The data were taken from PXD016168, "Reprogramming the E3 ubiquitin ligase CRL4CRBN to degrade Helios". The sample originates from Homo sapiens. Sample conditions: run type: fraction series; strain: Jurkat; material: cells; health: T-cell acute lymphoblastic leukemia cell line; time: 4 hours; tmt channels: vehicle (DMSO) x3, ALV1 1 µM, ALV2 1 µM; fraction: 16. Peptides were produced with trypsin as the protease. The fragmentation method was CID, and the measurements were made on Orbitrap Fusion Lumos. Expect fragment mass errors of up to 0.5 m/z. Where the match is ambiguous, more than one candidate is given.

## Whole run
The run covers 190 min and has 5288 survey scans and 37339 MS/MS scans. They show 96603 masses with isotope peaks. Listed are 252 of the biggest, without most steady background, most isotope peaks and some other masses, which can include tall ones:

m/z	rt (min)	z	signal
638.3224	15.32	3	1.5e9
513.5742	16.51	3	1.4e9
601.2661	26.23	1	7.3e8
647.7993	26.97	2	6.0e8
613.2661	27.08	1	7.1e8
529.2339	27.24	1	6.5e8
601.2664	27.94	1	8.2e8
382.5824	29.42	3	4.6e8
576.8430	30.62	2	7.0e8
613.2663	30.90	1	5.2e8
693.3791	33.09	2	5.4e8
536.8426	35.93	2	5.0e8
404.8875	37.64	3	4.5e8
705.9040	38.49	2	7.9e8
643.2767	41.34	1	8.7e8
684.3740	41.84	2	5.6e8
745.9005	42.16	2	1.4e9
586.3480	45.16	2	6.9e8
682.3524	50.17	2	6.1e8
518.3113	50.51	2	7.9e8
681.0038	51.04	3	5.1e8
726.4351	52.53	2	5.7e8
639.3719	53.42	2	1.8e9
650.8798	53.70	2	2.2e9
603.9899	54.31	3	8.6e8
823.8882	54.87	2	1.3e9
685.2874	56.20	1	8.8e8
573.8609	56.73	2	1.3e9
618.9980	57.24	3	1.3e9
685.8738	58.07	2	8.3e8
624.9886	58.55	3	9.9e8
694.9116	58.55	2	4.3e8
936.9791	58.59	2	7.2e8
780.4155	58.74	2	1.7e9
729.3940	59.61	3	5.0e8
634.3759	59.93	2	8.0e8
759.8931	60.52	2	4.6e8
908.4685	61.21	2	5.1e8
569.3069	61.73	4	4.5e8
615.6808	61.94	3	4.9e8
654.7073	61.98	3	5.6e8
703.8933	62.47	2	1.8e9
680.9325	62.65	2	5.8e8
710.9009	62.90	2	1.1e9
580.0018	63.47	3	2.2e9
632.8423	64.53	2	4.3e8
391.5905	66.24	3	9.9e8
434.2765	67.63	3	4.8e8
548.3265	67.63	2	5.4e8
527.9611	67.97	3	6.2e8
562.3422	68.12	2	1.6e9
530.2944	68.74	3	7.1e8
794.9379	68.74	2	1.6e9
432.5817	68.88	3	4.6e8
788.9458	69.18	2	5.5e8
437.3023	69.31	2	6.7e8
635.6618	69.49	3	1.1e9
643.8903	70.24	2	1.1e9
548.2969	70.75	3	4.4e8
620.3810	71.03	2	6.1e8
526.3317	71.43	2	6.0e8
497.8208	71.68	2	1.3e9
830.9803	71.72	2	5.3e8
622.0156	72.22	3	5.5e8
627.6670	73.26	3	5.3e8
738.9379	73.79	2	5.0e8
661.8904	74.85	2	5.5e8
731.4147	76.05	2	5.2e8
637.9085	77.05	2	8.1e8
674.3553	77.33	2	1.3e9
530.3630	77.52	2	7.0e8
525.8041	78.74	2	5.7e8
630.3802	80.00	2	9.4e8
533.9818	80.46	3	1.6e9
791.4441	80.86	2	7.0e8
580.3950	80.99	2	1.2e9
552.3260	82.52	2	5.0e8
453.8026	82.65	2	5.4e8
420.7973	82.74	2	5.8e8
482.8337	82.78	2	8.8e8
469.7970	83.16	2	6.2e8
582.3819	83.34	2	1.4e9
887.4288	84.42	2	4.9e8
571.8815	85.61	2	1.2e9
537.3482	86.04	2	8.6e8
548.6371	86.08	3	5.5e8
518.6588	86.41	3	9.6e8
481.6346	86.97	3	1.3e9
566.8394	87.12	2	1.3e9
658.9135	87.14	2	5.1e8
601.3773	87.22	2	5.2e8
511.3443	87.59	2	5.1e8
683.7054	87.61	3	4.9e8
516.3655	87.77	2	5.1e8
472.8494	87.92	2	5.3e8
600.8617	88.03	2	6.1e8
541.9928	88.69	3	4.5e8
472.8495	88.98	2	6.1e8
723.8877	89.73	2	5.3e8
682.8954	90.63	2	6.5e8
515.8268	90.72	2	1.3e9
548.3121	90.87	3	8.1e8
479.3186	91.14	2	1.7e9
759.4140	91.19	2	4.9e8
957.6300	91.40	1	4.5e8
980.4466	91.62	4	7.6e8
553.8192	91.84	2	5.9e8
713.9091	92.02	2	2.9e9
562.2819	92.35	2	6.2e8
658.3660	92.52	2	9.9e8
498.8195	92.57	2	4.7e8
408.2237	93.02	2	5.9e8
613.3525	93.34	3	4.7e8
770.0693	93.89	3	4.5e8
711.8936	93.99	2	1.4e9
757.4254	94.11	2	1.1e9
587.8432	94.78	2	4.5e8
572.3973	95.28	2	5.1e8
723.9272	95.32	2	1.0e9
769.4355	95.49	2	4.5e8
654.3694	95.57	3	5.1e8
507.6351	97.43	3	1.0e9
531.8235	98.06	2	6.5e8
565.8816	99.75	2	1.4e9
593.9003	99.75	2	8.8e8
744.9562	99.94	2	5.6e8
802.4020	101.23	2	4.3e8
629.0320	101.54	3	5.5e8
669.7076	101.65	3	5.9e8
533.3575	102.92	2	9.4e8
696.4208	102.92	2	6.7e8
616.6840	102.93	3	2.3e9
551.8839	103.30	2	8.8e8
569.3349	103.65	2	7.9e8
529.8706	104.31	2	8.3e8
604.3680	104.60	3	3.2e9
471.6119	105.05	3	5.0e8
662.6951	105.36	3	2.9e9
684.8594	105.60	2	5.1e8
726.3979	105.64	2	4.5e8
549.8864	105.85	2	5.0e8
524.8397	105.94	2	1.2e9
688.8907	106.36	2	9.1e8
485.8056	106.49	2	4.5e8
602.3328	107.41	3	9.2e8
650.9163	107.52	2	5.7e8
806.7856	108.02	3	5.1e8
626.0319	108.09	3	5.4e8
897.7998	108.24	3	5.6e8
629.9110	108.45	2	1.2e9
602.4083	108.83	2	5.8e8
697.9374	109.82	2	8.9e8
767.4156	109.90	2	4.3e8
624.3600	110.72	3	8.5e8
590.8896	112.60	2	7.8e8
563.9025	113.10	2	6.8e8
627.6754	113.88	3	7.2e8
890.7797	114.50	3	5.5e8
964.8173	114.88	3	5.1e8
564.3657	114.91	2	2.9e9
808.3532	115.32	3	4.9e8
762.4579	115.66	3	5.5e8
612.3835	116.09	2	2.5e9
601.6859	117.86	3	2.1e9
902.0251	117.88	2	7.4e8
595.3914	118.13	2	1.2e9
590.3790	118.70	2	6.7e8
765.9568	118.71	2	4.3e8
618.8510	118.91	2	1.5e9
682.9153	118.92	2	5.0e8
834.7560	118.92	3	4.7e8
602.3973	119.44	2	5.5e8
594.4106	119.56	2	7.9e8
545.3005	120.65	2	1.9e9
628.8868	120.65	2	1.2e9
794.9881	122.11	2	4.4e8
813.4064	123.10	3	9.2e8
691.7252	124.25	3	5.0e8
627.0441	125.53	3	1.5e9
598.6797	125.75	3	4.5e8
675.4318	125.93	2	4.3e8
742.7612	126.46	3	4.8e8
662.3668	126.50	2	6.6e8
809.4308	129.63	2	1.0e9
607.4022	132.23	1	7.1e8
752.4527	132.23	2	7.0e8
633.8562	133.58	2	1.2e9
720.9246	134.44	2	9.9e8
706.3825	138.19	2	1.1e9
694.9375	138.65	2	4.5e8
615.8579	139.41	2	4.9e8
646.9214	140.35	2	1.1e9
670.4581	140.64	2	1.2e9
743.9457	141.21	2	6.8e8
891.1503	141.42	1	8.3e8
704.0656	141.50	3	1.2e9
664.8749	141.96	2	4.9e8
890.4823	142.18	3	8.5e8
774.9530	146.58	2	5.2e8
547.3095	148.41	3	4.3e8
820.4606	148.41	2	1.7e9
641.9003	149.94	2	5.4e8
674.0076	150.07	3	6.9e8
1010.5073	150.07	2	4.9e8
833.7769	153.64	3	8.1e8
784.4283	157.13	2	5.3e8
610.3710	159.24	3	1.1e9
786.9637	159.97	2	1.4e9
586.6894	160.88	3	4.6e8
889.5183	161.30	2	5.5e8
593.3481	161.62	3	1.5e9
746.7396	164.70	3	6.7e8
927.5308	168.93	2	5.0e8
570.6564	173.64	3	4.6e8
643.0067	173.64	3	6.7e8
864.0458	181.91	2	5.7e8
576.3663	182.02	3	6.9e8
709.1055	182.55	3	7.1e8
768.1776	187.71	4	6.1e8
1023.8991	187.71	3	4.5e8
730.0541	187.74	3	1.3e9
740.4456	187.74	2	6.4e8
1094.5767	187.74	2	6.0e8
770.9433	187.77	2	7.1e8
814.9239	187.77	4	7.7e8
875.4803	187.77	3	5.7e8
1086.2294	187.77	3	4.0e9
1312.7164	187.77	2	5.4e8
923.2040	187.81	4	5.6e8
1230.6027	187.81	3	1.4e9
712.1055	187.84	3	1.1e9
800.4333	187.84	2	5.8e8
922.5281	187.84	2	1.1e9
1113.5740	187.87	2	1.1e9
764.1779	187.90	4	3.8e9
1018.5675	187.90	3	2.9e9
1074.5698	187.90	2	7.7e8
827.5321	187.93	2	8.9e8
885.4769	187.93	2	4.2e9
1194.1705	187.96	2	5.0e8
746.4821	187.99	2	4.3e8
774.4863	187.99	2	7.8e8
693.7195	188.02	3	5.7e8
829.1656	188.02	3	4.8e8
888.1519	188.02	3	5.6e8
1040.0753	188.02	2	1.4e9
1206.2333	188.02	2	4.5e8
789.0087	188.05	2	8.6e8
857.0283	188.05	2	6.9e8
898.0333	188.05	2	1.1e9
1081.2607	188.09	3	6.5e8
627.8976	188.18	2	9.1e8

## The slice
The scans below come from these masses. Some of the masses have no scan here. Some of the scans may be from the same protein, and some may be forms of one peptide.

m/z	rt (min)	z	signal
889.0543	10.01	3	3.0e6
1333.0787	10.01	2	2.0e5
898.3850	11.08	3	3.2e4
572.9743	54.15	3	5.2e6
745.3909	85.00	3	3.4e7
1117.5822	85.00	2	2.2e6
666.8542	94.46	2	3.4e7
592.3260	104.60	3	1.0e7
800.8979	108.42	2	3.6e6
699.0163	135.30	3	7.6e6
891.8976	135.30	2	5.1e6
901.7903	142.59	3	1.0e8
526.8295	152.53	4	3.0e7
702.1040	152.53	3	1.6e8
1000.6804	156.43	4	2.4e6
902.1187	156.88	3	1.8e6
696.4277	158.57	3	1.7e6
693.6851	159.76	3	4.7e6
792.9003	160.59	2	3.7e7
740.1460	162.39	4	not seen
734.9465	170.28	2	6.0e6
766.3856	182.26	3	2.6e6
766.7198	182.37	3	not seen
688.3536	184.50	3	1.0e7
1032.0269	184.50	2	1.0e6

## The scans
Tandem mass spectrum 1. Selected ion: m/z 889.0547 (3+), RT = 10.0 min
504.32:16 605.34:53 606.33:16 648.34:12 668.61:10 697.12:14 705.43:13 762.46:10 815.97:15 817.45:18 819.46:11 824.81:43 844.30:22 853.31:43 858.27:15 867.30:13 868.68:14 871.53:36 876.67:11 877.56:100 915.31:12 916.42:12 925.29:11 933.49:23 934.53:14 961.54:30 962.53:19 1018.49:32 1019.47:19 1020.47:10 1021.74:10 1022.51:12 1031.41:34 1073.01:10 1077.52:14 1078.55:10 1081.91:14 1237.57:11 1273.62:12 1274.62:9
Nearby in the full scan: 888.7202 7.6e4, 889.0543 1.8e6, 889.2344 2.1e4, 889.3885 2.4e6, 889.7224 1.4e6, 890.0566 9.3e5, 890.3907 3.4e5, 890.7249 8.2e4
Rank 1: [TMT6plex]-SC[Carbamidomethyl]GAPDGSGPGTGGGGSGSGGGGGGSGGGSAR
Match probability: 0.90
Source protein: Zinc finger protein 746 (ZNF746, Q6NUN9)
Matched peaks: 605.34: b4+, 824.81: y23++, 853.31: y24++, 1031.41: y28++, 1018.49: b9+, 961.54: b8+, 933.49: y13+, 962.53: b8+ isotope, 1019.47: b9+ isotope, 817.45: b6+, 606.33: b4+ isotope, 504.32: y6+, 697.12: y20++, 934.53: y13+ isotope, 1077.52: y15+, 705.43: y9+, 648.34: y8+, 1273.62: b12+, 819.46: y11+, 925.29: y26++, 762.46: y10+, 668.61: y19++, 1020.47: y14+, 1078.55: y15+ isotope, 1274.62: b12+ isotope

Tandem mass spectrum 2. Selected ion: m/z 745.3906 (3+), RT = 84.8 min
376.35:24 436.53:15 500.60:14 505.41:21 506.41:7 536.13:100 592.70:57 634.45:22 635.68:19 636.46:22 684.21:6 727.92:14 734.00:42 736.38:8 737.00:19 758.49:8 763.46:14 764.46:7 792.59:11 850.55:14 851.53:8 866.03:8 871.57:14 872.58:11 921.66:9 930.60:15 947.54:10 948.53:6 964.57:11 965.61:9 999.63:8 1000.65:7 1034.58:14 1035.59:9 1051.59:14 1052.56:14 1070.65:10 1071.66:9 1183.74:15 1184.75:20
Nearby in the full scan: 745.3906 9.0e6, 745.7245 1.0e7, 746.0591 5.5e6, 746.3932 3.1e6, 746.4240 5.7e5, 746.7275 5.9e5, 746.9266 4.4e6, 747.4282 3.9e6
Rank 1: [TMT6plex]-EVNEGIQALSNSEEEK[TMT6plex]
Match probability: 0.99
Source protein: Formin-binding protein 4 (FNBP4, Q8N3X1)
Matched peaks: 536.13: b8++, 592.70: b9++, 376.35: y1+, 634.45: y3+, 505.41: y2+, 1183.74: b9+, 871.57: b6+, 1034.58: y7-NH3+, 1051.59: y7+, 850.55: y5+, 763.46: y4+, 964.57: y6+, 947.54: y6-NH3+, 1070.65: b8+, 965.61: y6+ isotope, 1035.59: y7-NH3+ isotope, 851.53: y5+ isotope, 999.63: b7+, 736.38: b12++, 758.49: b5+, 764.46: y4+ isotope, 506.41: y2+ isotope, 684.21: b11-H2O++, 948.53: y6-NH3+ isotope

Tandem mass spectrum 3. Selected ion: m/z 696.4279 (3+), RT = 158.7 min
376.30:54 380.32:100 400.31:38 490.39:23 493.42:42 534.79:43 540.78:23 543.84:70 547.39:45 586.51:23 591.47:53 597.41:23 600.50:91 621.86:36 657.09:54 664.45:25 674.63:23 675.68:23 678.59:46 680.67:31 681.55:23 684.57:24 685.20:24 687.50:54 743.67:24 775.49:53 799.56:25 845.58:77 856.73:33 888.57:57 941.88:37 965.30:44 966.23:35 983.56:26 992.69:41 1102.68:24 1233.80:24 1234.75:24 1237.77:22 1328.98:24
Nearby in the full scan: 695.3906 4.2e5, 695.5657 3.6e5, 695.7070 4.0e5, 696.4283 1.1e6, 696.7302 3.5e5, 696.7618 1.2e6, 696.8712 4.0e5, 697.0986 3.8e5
Rank 1: [TMT6plex]-K[TMT6plex]GDILTLLN[Ammonia-loss]STNK[TMT6plex]
Match probability: 0.90
Source protein: Spectrin alpha chain, non-erythrocytic 1 (SPTAN1, Q13813)
Matched peaks: 380.32: b3++, 600.50: b7++, 543.84: b6++, 888.57: y6+, 657.09: b8++, 376.30: y1+, 591.47: y3+, 775.49: y5+, 678.59: y4+, 493.42: b5++, 856.73: b12++, 799.56: b11++, 1328.98: y10+, 1102.68: y8+, 490.39: y2+

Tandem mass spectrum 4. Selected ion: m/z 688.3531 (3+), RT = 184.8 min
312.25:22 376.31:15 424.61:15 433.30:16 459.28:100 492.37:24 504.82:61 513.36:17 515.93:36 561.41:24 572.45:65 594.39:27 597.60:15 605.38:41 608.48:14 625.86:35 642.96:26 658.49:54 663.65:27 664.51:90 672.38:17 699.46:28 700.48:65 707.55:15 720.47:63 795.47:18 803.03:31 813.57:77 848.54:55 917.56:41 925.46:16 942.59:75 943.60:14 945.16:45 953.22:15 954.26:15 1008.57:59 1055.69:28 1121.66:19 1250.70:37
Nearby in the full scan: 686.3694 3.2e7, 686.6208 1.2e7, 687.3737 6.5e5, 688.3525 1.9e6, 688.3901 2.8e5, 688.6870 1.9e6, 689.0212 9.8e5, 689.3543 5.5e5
Rank 1: [TMT6plex]-MMLDQC[Carbamidomethyl]LELQLFHR
Match probability: 0.99
Source protein: Spectrin alpha chain, non-erythrocytic 1 (SPTAN1, Q13813)
Matched peaks: 459.28: y3+, 813.57: y6+, 942.59: y7+, 700.48: y5+, 572.45: y4+, 720.47: b4+, 1008.57: b6+, 848.54: b5+, 945.16: b13++, 605.38: b3+, 1250.70: b8+, 625.86: b8++, 803.03: b11++, 1055.69: y8+, 663.65: y10-H2O++, 492.37: b2+, 561.41: b7++, 312.25: y2+, 1121.66: b7+, 795.47: y6-H2O+, 672.38: y10++, 943.60: y7+ isotope, 608.48: y9++

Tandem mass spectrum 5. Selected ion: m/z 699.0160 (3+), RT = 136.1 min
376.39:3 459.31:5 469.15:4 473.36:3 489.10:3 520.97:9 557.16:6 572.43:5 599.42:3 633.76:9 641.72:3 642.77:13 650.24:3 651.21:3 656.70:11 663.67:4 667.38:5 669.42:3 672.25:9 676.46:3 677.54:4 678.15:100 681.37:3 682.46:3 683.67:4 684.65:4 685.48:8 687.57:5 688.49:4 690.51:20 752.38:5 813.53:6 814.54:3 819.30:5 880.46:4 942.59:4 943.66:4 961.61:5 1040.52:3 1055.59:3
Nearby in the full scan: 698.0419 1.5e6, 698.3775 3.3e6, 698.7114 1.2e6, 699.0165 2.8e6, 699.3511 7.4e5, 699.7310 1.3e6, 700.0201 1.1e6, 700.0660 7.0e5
Relative to scan 4, the neutral mass is about 31.99 Da heavier. Shared peaks include scan 4's y3+, y4+, y6+, y7+, y8+ and y10++. Moved by the same mass: scan 4's b4+ to 752.38, b5+ to 880.46, b6+ to 1040.52.
Rank 1: [TMT6plex]-M[Oxidation]M[Oxidation]LDQC[Carbamidomethyl]LELQLFHR
Match probability: 0.90
Source protein: Spectrin alpha chain, non-erythrocytic 1 (SPTAN1, Q13813)
Matched peaks: 672.25: y10++, 520.97: b6++, 813.53: y6+, 459.31: y3+, 572.43: y4+, 752.38: b4+, 880.46: b5+, 942.59: y7+, 1055.59: y8+, 814.54: y6+ isotope, 1040.52: b6+

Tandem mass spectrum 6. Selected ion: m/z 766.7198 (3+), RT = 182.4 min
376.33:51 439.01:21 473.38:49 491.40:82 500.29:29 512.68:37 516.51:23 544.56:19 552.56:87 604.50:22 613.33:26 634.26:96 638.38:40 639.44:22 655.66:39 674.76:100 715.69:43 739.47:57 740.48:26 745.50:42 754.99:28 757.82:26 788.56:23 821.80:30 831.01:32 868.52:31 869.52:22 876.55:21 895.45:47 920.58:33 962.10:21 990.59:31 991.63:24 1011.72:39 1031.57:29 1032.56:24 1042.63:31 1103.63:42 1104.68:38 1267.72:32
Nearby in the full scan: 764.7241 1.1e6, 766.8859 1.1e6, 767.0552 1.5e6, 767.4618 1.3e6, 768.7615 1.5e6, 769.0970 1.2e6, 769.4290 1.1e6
Rank 1: [TMT6plex]-AAEEFVNIYYETM[Oxidation]DK[TMT6plex] as its M+1 isotope
Match probability: 0.80
Also possible: [TMT6plex]-AAEEFVN[Deamidated]IYYETM[Oxidation]DK[TMT6plex], probability 0.15
Source protein: NTF2-related export protein 2 (NXT2, Q9NPJ8)
Matched peaks for the leading candidate: 634.26: b9++, 552.56: b8++, 491.40: y2+, 739.47: y4+, 376.33: y1+, 473.38: a3+, 715.69: b10++, 1103.63: b8+, 638.38: y3+, 868.52: y5+, 990.59: b7+, 1031.57: y6+, 740.48: y4+ isotope, 613.33: b4-NH3+, 1032.56: y6+ isotope, 991.63: b7+ isotope, 516.51: y6++, 869.52: y5+ isotope, 639.44: y3+ isotope, 439.01: b6++, 876.55: b6+

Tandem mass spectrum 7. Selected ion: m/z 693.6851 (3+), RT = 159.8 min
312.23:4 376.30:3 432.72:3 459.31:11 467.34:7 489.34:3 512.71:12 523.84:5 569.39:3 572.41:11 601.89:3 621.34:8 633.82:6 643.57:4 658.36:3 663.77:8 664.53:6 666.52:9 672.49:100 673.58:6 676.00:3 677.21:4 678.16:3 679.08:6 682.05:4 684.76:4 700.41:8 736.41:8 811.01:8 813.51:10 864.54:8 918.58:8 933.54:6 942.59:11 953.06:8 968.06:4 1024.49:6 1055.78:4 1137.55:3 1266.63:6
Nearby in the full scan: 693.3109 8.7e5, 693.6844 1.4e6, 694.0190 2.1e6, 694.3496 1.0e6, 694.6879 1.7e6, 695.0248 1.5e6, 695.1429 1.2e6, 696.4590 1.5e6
Rank 1: [TMT6plex]-MM[Oxidation]LDQC[Carbamidomethyl]LELQLFHR
Match probability: 0.50
Also possible: [TMT6plex]-M[Oxidation]MLDQC[Carbamidomethyl]LELQLFHR, probability 0.50
Source protein: Spectrin alpha chain, non-erythrocytic 1 (SPTAN1, Q13813)
Matched peaks for the leading candidate: 672.49: y10++, 512.71: b6++, 572.41: y4+, 459.31: y3+, 942.59: y7+, 813.51: y6+, 953.06: b13++, 811.01: b11++, 736.41: b4+, 864.54: b5+, 621.34: b3+, 700.41: y5+, 1024.49: b6+, 1266.63: b8+, 633.82: b8++, 312.23: y2+, 1055.78: y8+, 569.39: b7++, 1137.55: b7+

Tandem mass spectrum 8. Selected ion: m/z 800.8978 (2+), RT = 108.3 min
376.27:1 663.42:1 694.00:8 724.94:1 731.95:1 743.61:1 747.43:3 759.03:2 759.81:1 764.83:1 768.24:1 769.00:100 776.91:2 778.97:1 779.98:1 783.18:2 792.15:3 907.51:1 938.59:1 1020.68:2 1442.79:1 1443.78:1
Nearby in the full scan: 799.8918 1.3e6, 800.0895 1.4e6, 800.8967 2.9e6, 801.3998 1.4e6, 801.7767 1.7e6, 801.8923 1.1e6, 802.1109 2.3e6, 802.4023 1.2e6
Rank 1: [TMT6plex]-C[Carbamidomethyl]SSVMLLGMM[Oxidation]AR
Match probability: 0.60
Also possible: [TMT6plex]-C[Carbamidomethyl]SSVMLLGM[Oxidation]MAR, probability 0.30
Source protein: Condensin complex subunit 1 (NCAPD2, Q15021)
Matched peaks for the leading candidate: 792.15: p-H2O++, 907.51: b6+

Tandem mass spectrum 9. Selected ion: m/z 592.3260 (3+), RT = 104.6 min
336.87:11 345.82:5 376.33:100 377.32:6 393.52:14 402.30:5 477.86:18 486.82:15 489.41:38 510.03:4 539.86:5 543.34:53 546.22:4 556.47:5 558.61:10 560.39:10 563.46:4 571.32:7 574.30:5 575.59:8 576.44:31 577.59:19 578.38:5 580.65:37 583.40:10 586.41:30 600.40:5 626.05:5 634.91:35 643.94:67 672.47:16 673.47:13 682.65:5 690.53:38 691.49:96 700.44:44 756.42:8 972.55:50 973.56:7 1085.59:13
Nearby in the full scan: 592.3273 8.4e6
Rank 1: [TMT6plex]-AYYESEINSLK[TMT6plex]
Match probability: 0.99
Source protein: M-phase phosphoprotein 9 (MPHOSPH9, Q99550)
Matched peaks: 376.33: y1+, 691.49: b10-H2O++, 643.94: b9++, 543.34: b7++, 972.55: b6+, 700.44: b10++, 489.41: y2+, 690.53: y4+, 634.91: b9-H2O++, 576.44: y3+, 586.41: p-H2O+++, 477.86: b6-H2O++, 672.47: y4-H2O+, 486.82: b6++, 393.52: y5-H2O++, 1085.59: b7+, 756.42: b4+, 973.56: b6+ isotope, 377.32: y1+ isotope, 345.82: y4++, 600.40: b8++, 402.30: y5++

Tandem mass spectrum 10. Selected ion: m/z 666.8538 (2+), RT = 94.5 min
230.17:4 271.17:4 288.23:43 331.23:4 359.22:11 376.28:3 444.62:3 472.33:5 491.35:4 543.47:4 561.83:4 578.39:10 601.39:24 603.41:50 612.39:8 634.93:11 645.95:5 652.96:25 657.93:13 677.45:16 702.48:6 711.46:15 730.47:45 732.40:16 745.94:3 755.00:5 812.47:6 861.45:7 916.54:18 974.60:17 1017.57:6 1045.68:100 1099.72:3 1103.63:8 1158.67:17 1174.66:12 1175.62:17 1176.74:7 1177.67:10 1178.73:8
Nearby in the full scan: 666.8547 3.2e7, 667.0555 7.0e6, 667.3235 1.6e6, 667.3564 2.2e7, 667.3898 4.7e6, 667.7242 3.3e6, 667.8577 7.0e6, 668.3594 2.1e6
Rank 1: [TMT6plex]-ELEEWELR
Match probability: 0.99
Source protein: Ankyrin repeat domain-containing protein 13A (ANKRD13A, Q8IZ07)
Matched peaks: 1045.68: b6+, 603.41: y4+, 730.47: b4+, 288.23: y2+, 601.39: b3+, 916.54: b5+, 974.60: y7+, 1158.67: b7+, 732.40: y5+, 657.93: p-H2O++, 359.22: b1+, 861.45: y6+, 702.48: a4+, 1017.57: a6+, 472.33: b2+, 271.17: y2-NH3+, 331.23: a1+

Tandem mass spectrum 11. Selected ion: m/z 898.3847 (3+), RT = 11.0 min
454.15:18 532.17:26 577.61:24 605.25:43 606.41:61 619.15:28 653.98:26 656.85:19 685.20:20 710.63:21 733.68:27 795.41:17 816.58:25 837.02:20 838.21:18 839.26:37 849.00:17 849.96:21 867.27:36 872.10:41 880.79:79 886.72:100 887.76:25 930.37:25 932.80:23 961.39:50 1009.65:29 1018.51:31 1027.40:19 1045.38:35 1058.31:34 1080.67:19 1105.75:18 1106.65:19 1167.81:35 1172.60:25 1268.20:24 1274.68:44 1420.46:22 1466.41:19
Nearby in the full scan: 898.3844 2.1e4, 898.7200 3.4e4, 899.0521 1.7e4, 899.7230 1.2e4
Rank 1: [TMT6plex]-SC[Carbamidomethyl]GAPDGSGPGTGGGGSGSGGGGGGSGGGS[Formyl]AR
Match probability: 0.25
Also possible: [TMT6plex]-SC[Carbamidomethyl]GAPDGSGPGTGGGGSGSGGGGGGS[Formyl]GGGSAR, probability 0.10; none of these, probability 0.65
Source protein: Zinc finger protein 746 (ZNF746, Q6NUN9), if the peptide is right
Matched peaks for the leading candidate: 961.39: y13+ or b8+, 605.25: b4+, 867.27: y24++ or b19++, 1045.38: y28++, 1018.51: b9+, 1009.65: b24++, 619.15: y7+, 653.98: y18++, 532.17: y6+, 1172.60: b11+, 1420.46: y20+, 710.63: y20++, 1080.67: y29++

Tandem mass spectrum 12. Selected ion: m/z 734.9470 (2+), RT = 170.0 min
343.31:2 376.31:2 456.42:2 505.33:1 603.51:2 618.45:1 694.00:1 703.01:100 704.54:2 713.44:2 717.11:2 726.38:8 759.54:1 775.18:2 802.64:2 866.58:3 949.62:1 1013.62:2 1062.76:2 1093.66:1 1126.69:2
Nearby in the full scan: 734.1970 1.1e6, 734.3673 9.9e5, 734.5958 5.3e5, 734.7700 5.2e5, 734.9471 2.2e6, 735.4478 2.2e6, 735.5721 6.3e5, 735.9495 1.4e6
Rank 1: [TMT6plex]-LLFTM[Oxidation]LEK[TMT6plex]
Match probability: 0.99
Source protein: Condensin complex subunit 1 (NCAPD2, Q15021)
Matched peaks: 866.58: y5+, 456.42: b2+, 704.54: b4+, 603.51: b3+, 376.31: y1+, 1126.69: y7+, 1013.62: y6+, 343.31: b1+, 1093.66: b7+, 505.33: y2+, 618.45: y3+

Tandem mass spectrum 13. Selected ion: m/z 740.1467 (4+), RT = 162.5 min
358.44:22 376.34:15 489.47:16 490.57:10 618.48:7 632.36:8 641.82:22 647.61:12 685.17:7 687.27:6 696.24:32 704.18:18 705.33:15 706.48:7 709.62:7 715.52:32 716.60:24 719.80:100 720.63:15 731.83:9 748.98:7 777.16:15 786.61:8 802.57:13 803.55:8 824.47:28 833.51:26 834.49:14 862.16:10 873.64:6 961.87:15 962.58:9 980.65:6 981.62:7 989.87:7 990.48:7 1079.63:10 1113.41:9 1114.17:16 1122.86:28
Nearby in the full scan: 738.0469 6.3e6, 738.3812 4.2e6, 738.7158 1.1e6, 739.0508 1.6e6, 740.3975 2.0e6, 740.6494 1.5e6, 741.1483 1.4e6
Rank 1: [TMT6plex]-QAFEQFGQQLLAHGHYASPEIK[TMT6plex]
Match probability: 0.99
Source protein: Spectrin alpha chain, non-erythrocytic 1 (SPTAN1, Q13813)
Matched peaks: 719.80: y11++ or b17+++, 715.52: y4+, 833.51: b5+, 358.44: y4++ or b1+, 489.47: y2+, 961.87: b15++, 376.34: y1+, 834.49: b5+ isotope, 802.57: y5+, 647.61: b9++, 962.58: b6-H2O+, 803.55: y5+ isotope, 618.48: y3+, 989.87: y16++, 873.64: y6+, 980.65: b6+

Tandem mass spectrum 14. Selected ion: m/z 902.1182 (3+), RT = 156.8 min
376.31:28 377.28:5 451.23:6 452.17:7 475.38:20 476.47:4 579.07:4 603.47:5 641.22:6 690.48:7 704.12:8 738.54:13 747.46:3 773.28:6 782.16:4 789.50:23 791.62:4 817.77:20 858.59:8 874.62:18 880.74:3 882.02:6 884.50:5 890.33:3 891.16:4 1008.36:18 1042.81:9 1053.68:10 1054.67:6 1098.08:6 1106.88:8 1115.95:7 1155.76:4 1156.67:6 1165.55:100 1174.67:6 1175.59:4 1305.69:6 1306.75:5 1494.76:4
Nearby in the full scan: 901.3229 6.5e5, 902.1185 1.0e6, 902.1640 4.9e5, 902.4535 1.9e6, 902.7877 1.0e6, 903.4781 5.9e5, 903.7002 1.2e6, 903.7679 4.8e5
Rank 1: [TMT6plex]-DLN[Deamidated]SQADSLMTSSAFDTSQVK[TMT6plex]
Match probability: 0.45
Also possible: [TMT6plex]-DLNSQ[Deamidated]ADSLMTSSAFDTSQVK[TMT6plex], probability 0.30; none of these, probability 0.25
Source protein: Spectrin alpha chain, non-erythrocytic 1 (SPTAN1, Q13813), if the peptide is right
Matched peaks for the leading candidate: 376.31: y1+, 817.77: b14-H2O++, 475.38: y2+, 1008.36: b17++, 738.54: b12-H2O++, 1053.68: y7+, 1042.81: b18-H2O++, 1106.88: b19-H2O++, 704.12: b11++, 690.48: y4+, 1305.69: b10+, 1054.67: y7+ isotope, 1174.67: b9+, 1306.75: b10+ isotope, 603.47: y3+, 377.28: y1+ isotope, 791.62: y5+, 1175.59: b9+ isotope, 891.16: b15-H2O++, 476.47: y2+ isotope, 747.46: b12++

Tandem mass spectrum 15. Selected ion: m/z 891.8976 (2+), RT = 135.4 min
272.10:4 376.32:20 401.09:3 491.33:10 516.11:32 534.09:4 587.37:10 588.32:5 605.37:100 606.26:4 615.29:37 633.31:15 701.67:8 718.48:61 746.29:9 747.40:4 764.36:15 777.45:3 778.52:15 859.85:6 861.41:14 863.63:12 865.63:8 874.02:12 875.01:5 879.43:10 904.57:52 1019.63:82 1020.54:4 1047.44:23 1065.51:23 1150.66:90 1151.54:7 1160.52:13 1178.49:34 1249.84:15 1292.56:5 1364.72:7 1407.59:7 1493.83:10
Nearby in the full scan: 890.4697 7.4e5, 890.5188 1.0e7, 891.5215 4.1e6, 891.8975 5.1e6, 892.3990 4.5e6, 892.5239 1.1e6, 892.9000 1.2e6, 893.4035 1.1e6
Rank 1: EC[Carbamidomethyl]EDVMDWINDK[TMT6plex]
Match probability: 0.99
Source protein: Spectrin alpha chain, non-erythrocytic 1 (SPTAN1, Q13813)
Matched peaks: 605.37: y3+, 1150.66: y7+, 1019.63: y6+, 718.48: y4+, 904.57: y5+, 615.29: b5-H2O+, 1178.49: b9+, 516.11: b4-H2O+, 1065.51: b8+, 1047.44: b8-H2O+, 376.32: y1+, 633.31: b5+, 1249.84: y8+, 764.36: b6+, 861.41: b7-H2O+, 1160.52: b9-H2O+, 1493.83: y10+, 491.33: y2+, 587.37: y3-H2O+, 879.43: b7+, 746.29: b6-H2O+, 1407.59: b11+, 1151.54: y7+ isotope, 1364.72: y9+, 1292.56: b10+, 272.10: b2-H2O+, 1020.54: y6+ isotope, 534.09: b4+, 606.26: y3+ isotope, 401.09: b3-H2O+

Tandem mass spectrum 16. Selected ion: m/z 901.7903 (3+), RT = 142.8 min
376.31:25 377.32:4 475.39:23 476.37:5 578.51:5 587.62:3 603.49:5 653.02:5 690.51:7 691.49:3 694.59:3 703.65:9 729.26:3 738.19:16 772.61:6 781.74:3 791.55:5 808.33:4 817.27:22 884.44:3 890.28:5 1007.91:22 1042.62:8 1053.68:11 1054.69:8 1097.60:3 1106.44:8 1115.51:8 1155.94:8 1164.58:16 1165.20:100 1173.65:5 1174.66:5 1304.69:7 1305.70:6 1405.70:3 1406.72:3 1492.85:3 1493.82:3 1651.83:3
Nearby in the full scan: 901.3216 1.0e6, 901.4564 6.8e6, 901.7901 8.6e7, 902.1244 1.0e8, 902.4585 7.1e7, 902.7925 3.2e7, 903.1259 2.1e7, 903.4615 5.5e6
Rank 1: [TMT6plex]-DLNSQADSLMTSSAFDTSQVK[TMT6plex]
Match probability: 0.99
Source protein: Spectrin alpha chain, non-erythrocytic 1 (SPTAN1, Q13813)
Matched peaks: 376.31: y1+, 475.39: y2+, 1007.91: b17++, 817.27: b14-H2O++, 738.19: b12-H2O++, 1164.58: b20++, 1053.68: y7+, 703.65: b11++, 1106.44: b19-H2O++ or b19-NH3++, 1054.69: y7+ isotope, 1304.69: b10+, 690.51: y4+, 1305.70: b10+ isotope, 603.49: y3+, 1173.65: b9+, 791.55: y5+, 476.37: y2+ isotope, 653.02: b10++, 377.32: y1+ isotope, 694.59: b11-H2O++, 1492.85: b12+, 1405.70: b11+, 1493.82: b12+ isotope

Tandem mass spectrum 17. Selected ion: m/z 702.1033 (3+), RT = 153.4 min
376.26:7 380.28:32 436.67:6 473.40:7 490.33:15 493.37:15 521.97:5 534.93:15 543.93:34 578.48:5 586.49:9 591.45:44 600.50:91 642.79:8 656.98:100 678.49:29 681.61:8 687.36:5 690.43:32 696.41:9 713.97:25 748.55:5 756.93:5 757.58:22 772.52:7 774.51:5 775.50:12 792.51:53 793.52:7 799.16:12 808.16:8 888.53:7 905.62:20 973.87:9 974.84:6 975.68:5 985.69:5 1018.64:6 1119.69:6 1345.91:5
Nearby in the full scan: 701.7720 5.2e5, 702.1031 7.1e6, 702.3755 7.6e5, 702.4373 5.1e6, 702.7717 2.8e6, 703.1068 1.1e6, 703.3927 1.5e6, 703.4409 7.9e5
Relative to scan 3, the neutral mass is about 17.03 Da heavier. The peaks in common include that scan's b5++, b6++, b7++, b8++, y1+, y2+, y3+ and y4+. Shifted by that mass, divided by the ion's charge: scan 3's b11++ to 808.16, y5+ to 792.51, y6+ to 905.62, y8+ to 1119.69, y10+ to 1345.91.
Rank 1: [TMT6plex]-K[TMT6plex]GDILTLLNSTNK[TMT6plex]
Match probability: 0.99
Source protein: Spectrin alpha chain, non-erythrocytic 1 (SPTAN1, Q13813)
Matched peaks: 656.98: b8++, 600.50: b7++, 792.51: y5+, 591.45: y3+, 543.93: b6++, 380.28: b3++, 678.49: y4+, 713.97: b9++, 757.58: b10++, 905.62: y6+, 490.33: y2+, 493.37: b5++, 534.93: b6-H2O++, 775.50: y5-NH3+, 799.16: b11-H2O++, 696.41: p-H2O+++, 808.16: b11++, 793.52: y5+ isotope, 473.40: y2-NH3+, 376.26: y1+, 888.53: y6-NH3+, 1018.64: y7+, 1119.69: y8+, 748.55: b10-H2O++, 1345.91: y10+, 774.51: y5-H2O+, 985.69: b5+

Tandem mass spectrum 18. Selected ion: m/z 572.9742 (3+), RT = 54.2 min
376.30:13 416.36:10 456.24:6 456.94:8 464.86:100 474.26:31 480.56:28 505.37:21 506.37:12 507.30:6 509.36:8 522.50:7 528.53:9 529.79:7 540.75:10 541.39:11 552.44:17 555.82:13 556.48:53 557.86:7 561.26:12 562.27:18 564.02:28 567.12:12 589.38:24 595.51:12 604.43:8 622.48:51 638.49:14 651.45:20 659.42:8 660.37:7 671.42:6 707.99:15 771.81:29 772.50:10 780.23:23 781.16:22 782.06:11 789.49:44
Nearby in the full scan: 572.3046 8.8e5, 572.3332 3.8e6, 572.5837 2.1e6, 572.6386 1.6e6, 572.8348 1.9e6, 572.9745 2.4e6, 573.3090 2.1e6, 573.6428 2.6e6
Rank 1: [TMT6plex]-EDVSELRNELQR
Match probability: 0.98
Source protein: Mediator of RNA polymerase II transcription subunit 28 (MED28, Q9H204)
Matched peaks: 464.86: y7++, 622.48: y10++, 789.49: b5+, 474.26: b2+, 771.81: b11++, 651.45: b9++, 707.99: b10++, 567.12: p-H2O+++, 416.36: y3+, 659.42: y5+

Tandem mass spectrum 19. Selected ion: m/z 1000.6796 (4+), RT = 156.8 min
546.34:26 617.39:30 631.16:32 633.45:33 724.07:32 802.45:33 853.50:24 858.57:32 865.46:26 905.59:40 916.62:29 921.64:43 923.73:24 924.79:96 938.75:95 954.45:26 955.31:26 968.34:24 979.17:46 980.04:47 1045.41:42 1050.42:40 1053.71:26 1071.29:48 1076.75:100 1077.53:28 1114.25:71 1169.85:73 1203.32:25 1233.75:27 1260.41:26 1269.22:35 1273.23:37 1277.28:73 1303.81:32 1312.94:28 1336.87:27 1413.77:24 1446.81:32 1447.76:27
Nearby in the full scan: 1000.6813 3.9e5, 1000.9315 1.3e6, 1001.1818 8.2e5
Rank 1: [TMT6plex]-YFYVNEQSGESQWEFPDGEEEEEESQAQENR as its M+1 isotope
Match probability: 0.80
Also possible: none of these, probability 0.20
Source protein: Formin-binding protein 4 (FNBP4, Q8N3X1), if the peptide is right
Matched peaks: 1076.75: y18++, 938.75: y16++, 1169.85: y19++, 1277.28: y21++, 1045.41: b6+, 802.45: b4+, 1446.81: b10+, 617.39: y5+, 916.62: b5+, 1447.76: b10+ isotope, 1233.75: y20++, 546.34: y4+, 1053.71: b15-H2O++, 1413.77: y24++

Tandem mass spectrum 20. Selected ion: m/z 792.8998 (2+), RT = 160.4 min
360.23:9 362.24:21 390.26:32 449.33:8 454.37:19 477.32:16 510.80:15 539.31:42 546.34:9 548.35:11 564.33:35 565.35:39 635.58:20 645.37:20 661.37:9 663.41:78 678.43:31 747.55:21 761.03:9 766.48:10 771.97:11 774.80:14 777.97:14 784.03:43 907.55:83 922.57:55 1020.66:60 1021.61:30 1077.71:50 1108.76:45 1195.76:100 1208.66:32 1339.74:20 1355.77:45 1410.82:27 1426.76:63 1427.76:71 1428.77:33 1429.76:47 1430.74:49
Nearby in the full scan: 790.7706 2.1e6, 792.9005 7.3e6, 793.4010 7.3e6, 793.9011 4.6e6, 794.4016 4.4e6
Rank 1: [TMT6plex]-C[Carbamidomethyl]SSVMLLGMMAR
Match probability: 0.99
Source protein: Condensin complex subunit 1 (NCAPD2, Q15021)
Matched peaks: 1195.76: y11+, 907.55: b6+, 663.41: b4+, 1020.66: b7+, 922.57: y8+, 1077.71: b8+, 1108.76: y10+, 784.03: p-H2O++, 565.35: y5+, 564.33: b3+, 1208.66: b9+, 390.26: b1+, 678.43: y6+, 1021.61: y9+, 1410.82: b11+, 362.24: a1+, 645.37: b4-H2O+, 1339.74: b10+, 477.32: b2+, 548.35: y5-NH3+, 766.48: a5+, 360.23: y3-NH3+, 546.34: b3-H2O+, 661.37: y6-NH3+, 449.33: a2+

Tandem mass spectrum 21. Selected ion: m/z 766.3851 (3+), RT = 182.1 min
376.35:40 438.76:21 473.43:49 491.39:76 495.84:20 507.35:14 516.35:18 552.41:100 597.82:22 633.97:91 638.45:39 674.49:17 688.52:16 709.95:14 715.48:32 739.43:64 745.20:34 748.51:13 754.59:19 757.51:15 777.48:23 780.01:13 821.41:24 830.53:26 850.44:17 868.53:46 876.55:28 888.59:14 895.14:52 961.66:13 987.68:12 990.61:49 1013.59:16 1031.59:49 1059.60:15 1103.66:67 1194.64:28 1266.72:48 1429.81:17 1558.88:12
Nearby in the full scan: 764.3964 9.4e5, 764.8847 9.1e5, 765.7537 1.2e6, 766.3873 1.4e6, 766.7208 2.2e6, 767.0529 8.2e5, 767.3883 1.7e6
Rank 1: [TMT6plex]-AAEEFVNIYYETM[Oxidation]DK[TMT6plex]
Match probability: 0.99
Source protein: NTF2-related export protein 2 (NXT2, Q9NPJ8)
Matched peaks: 552.41: b8++, 633.97: b9++, 491.39: y2+, 1103.66: b8+, 739.43: y4+, 895.14: b13-H2O++, 990.61: b7+, 473.43: a3+, 1031.59: y6+, 1266.72: b9+, 868.53: y5+, 376.35: y1+, 638.45: y3+, 715.48: b10++, 876.55: b6+, 1194.64: y7+, 830.53: b12++, 821.41: b12-H2O++, 777.48: b5+, 597.82: y7++, 495.84: b7++, 516.35: y6++, 850.44: y5-H2O+, 1429.81: b10+, 1013.59: y6-H2O+, 961.66: b14++, 780.01: b11++, 1558.88: b11+

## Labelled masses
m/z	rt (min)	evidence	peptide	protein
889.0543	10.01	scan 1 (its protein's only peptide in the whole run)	[TMT6plex]-SC[Carbamidomethyl]GAPDGSGPGTGGGGSGSGGGGGGSGGGSAR	ZNF746 (rests on one peptide)
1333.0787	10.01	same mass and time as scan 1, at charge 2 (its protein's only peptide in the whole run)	[TMT6plex]-SC[Carbamidomethyl]GAPDGSGPGTGGGGSGSGGGGGGSGGGSAR	ZNF746 (rests on one peptide)
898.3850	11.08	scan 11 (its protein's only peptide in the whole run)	[TMT6plex]-SC[Carbamidomethyl]GAPDGSGPGTGGGGSGSGGGGGGSGGGS[Formyl]AR (only a guess)	ZNF746, if the peptide is right (rests on one peptide)
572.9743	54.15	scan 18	[TMT6plex]-EDVSELRNELQR	MED28
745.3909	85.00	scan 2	[TMT6plex]-EVNEGIQALSNSEEEK[TMT6plex]	FNBP4
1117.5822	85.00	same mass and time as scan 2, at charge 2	[TMT6plex]-EVNEGIQALSNSEEEK[TMT6plex]	FNBP4
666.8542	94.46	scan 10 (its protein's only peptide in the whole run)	[TMT6plex]-ELEEWELR	ANKRD13A (rests on one peptide)
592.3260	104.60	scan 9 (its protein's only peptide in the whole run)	[TMT6plex]-AYYESEINSLK[TMT6plex]	MPHOSPH9 (rests on one peptide)
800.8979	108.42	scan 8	[TMT6plex]-C[Carbamidomethyl]SSVMLLGMM[Oxidation]AR (site uncertain)	NCAPD2
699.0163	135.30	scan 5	[TMT6plex]-M[Oxidation]M[Oxidation]LDQC[Carbamidomethyl]LELQLFHR	SPTAN1
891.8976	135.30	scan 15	EC[Carbamidomethyl]EDVMDWINDK[TMT6plex]	SPTAN1
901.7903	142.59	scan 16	[TMT6plex]-DLNSQADSLMTSSAFDTSQVK[TMT6plex]	SPTAN1
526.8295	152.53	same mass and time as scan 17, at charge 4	[TMT6plex]-K[TMT6plex]GDILTLLNSTNK[TMT6plex]	SPTAN1
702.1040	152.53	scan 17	[TMT6plex]-K[TMT6plex]GDILTLLNSTNK[TMT6plex]	SPTAN1
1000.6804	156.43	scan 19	[TMT6plex]-YFYVNEQSGESQWEFPDGEEEEEESQAQENR as its M+1 isotope (uncertain)	FNBP4, if the peptide is right
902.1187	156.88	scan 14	[TMT6plex]-DLN[Deamidated]SQADSLMTSSAFDTSQVK[TMT6plex] (only a guess)	SPTAN1, if the peptide is right
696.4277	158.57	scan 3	[TMT6plex]-K[TMT6plex]GDILTLLN[Ammonia-loss]STNK[TMT6plex]	SPTAN1
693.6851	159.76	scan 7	[TMT6plex]-MM[Oxidation]LDQC[Carbamidomethyl]LELQLFHR (site uncertain)	SPTAN1
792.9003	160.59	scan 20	[TMT6plex]-C[Carbamidomethyl]SSVMLLGMMAR	NCAPD2
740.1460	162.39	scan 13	[TMT6plex]-QAFEQFGQQLLAHGHYASPEIK[TMT6plex]	SPTAN1
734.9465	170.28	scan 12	[TMT6plex]-LLFTM[Oxidation]LEK[TMT6plex]	NCAPD2
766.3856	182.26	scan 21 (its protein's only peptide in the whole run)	[TMT6plex]-AAEEFVNIYYETM[Oxidation]DK[TMT6plex]	NXT2 (rests on one peptide)
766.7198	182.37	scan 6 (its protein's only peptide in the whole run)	[TMT6plex]-AAEEFVNIYYETM[Oxidation]DK[TMT6plex] as its M+1 isotope (uncertain)	NXT2 (rests on one peptide)
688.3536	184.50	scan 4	[TMT6plex]-MMLDQC[Carbamidomethyl]LELQLFHR	SPTAN1
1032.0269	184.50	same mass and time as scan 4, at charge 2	[TMT6plex]-MMLDQC[Carbamidomethyl]LELQLFHR	SPTAN1

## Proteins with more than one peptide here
- Scans 3, 4, 5, 7, 13, 15, 16 and 17: 5 peptides of Spectrin alpha chain, non-erythrocytic 1 (SPTAN1, Q13813). These scans cover residues 157-168, 990-1002, 1396-1417, 1439-1452 and 1716-1736 of its 2472 residues. Scan 14 may belong here too.
- Scans 8, 12 and 20: 2 peptides of Condensin complex subunit 1 (NCAPD2, Q15021). These scans cover residues 772-783 and 1058-1065 of its 1401 residues.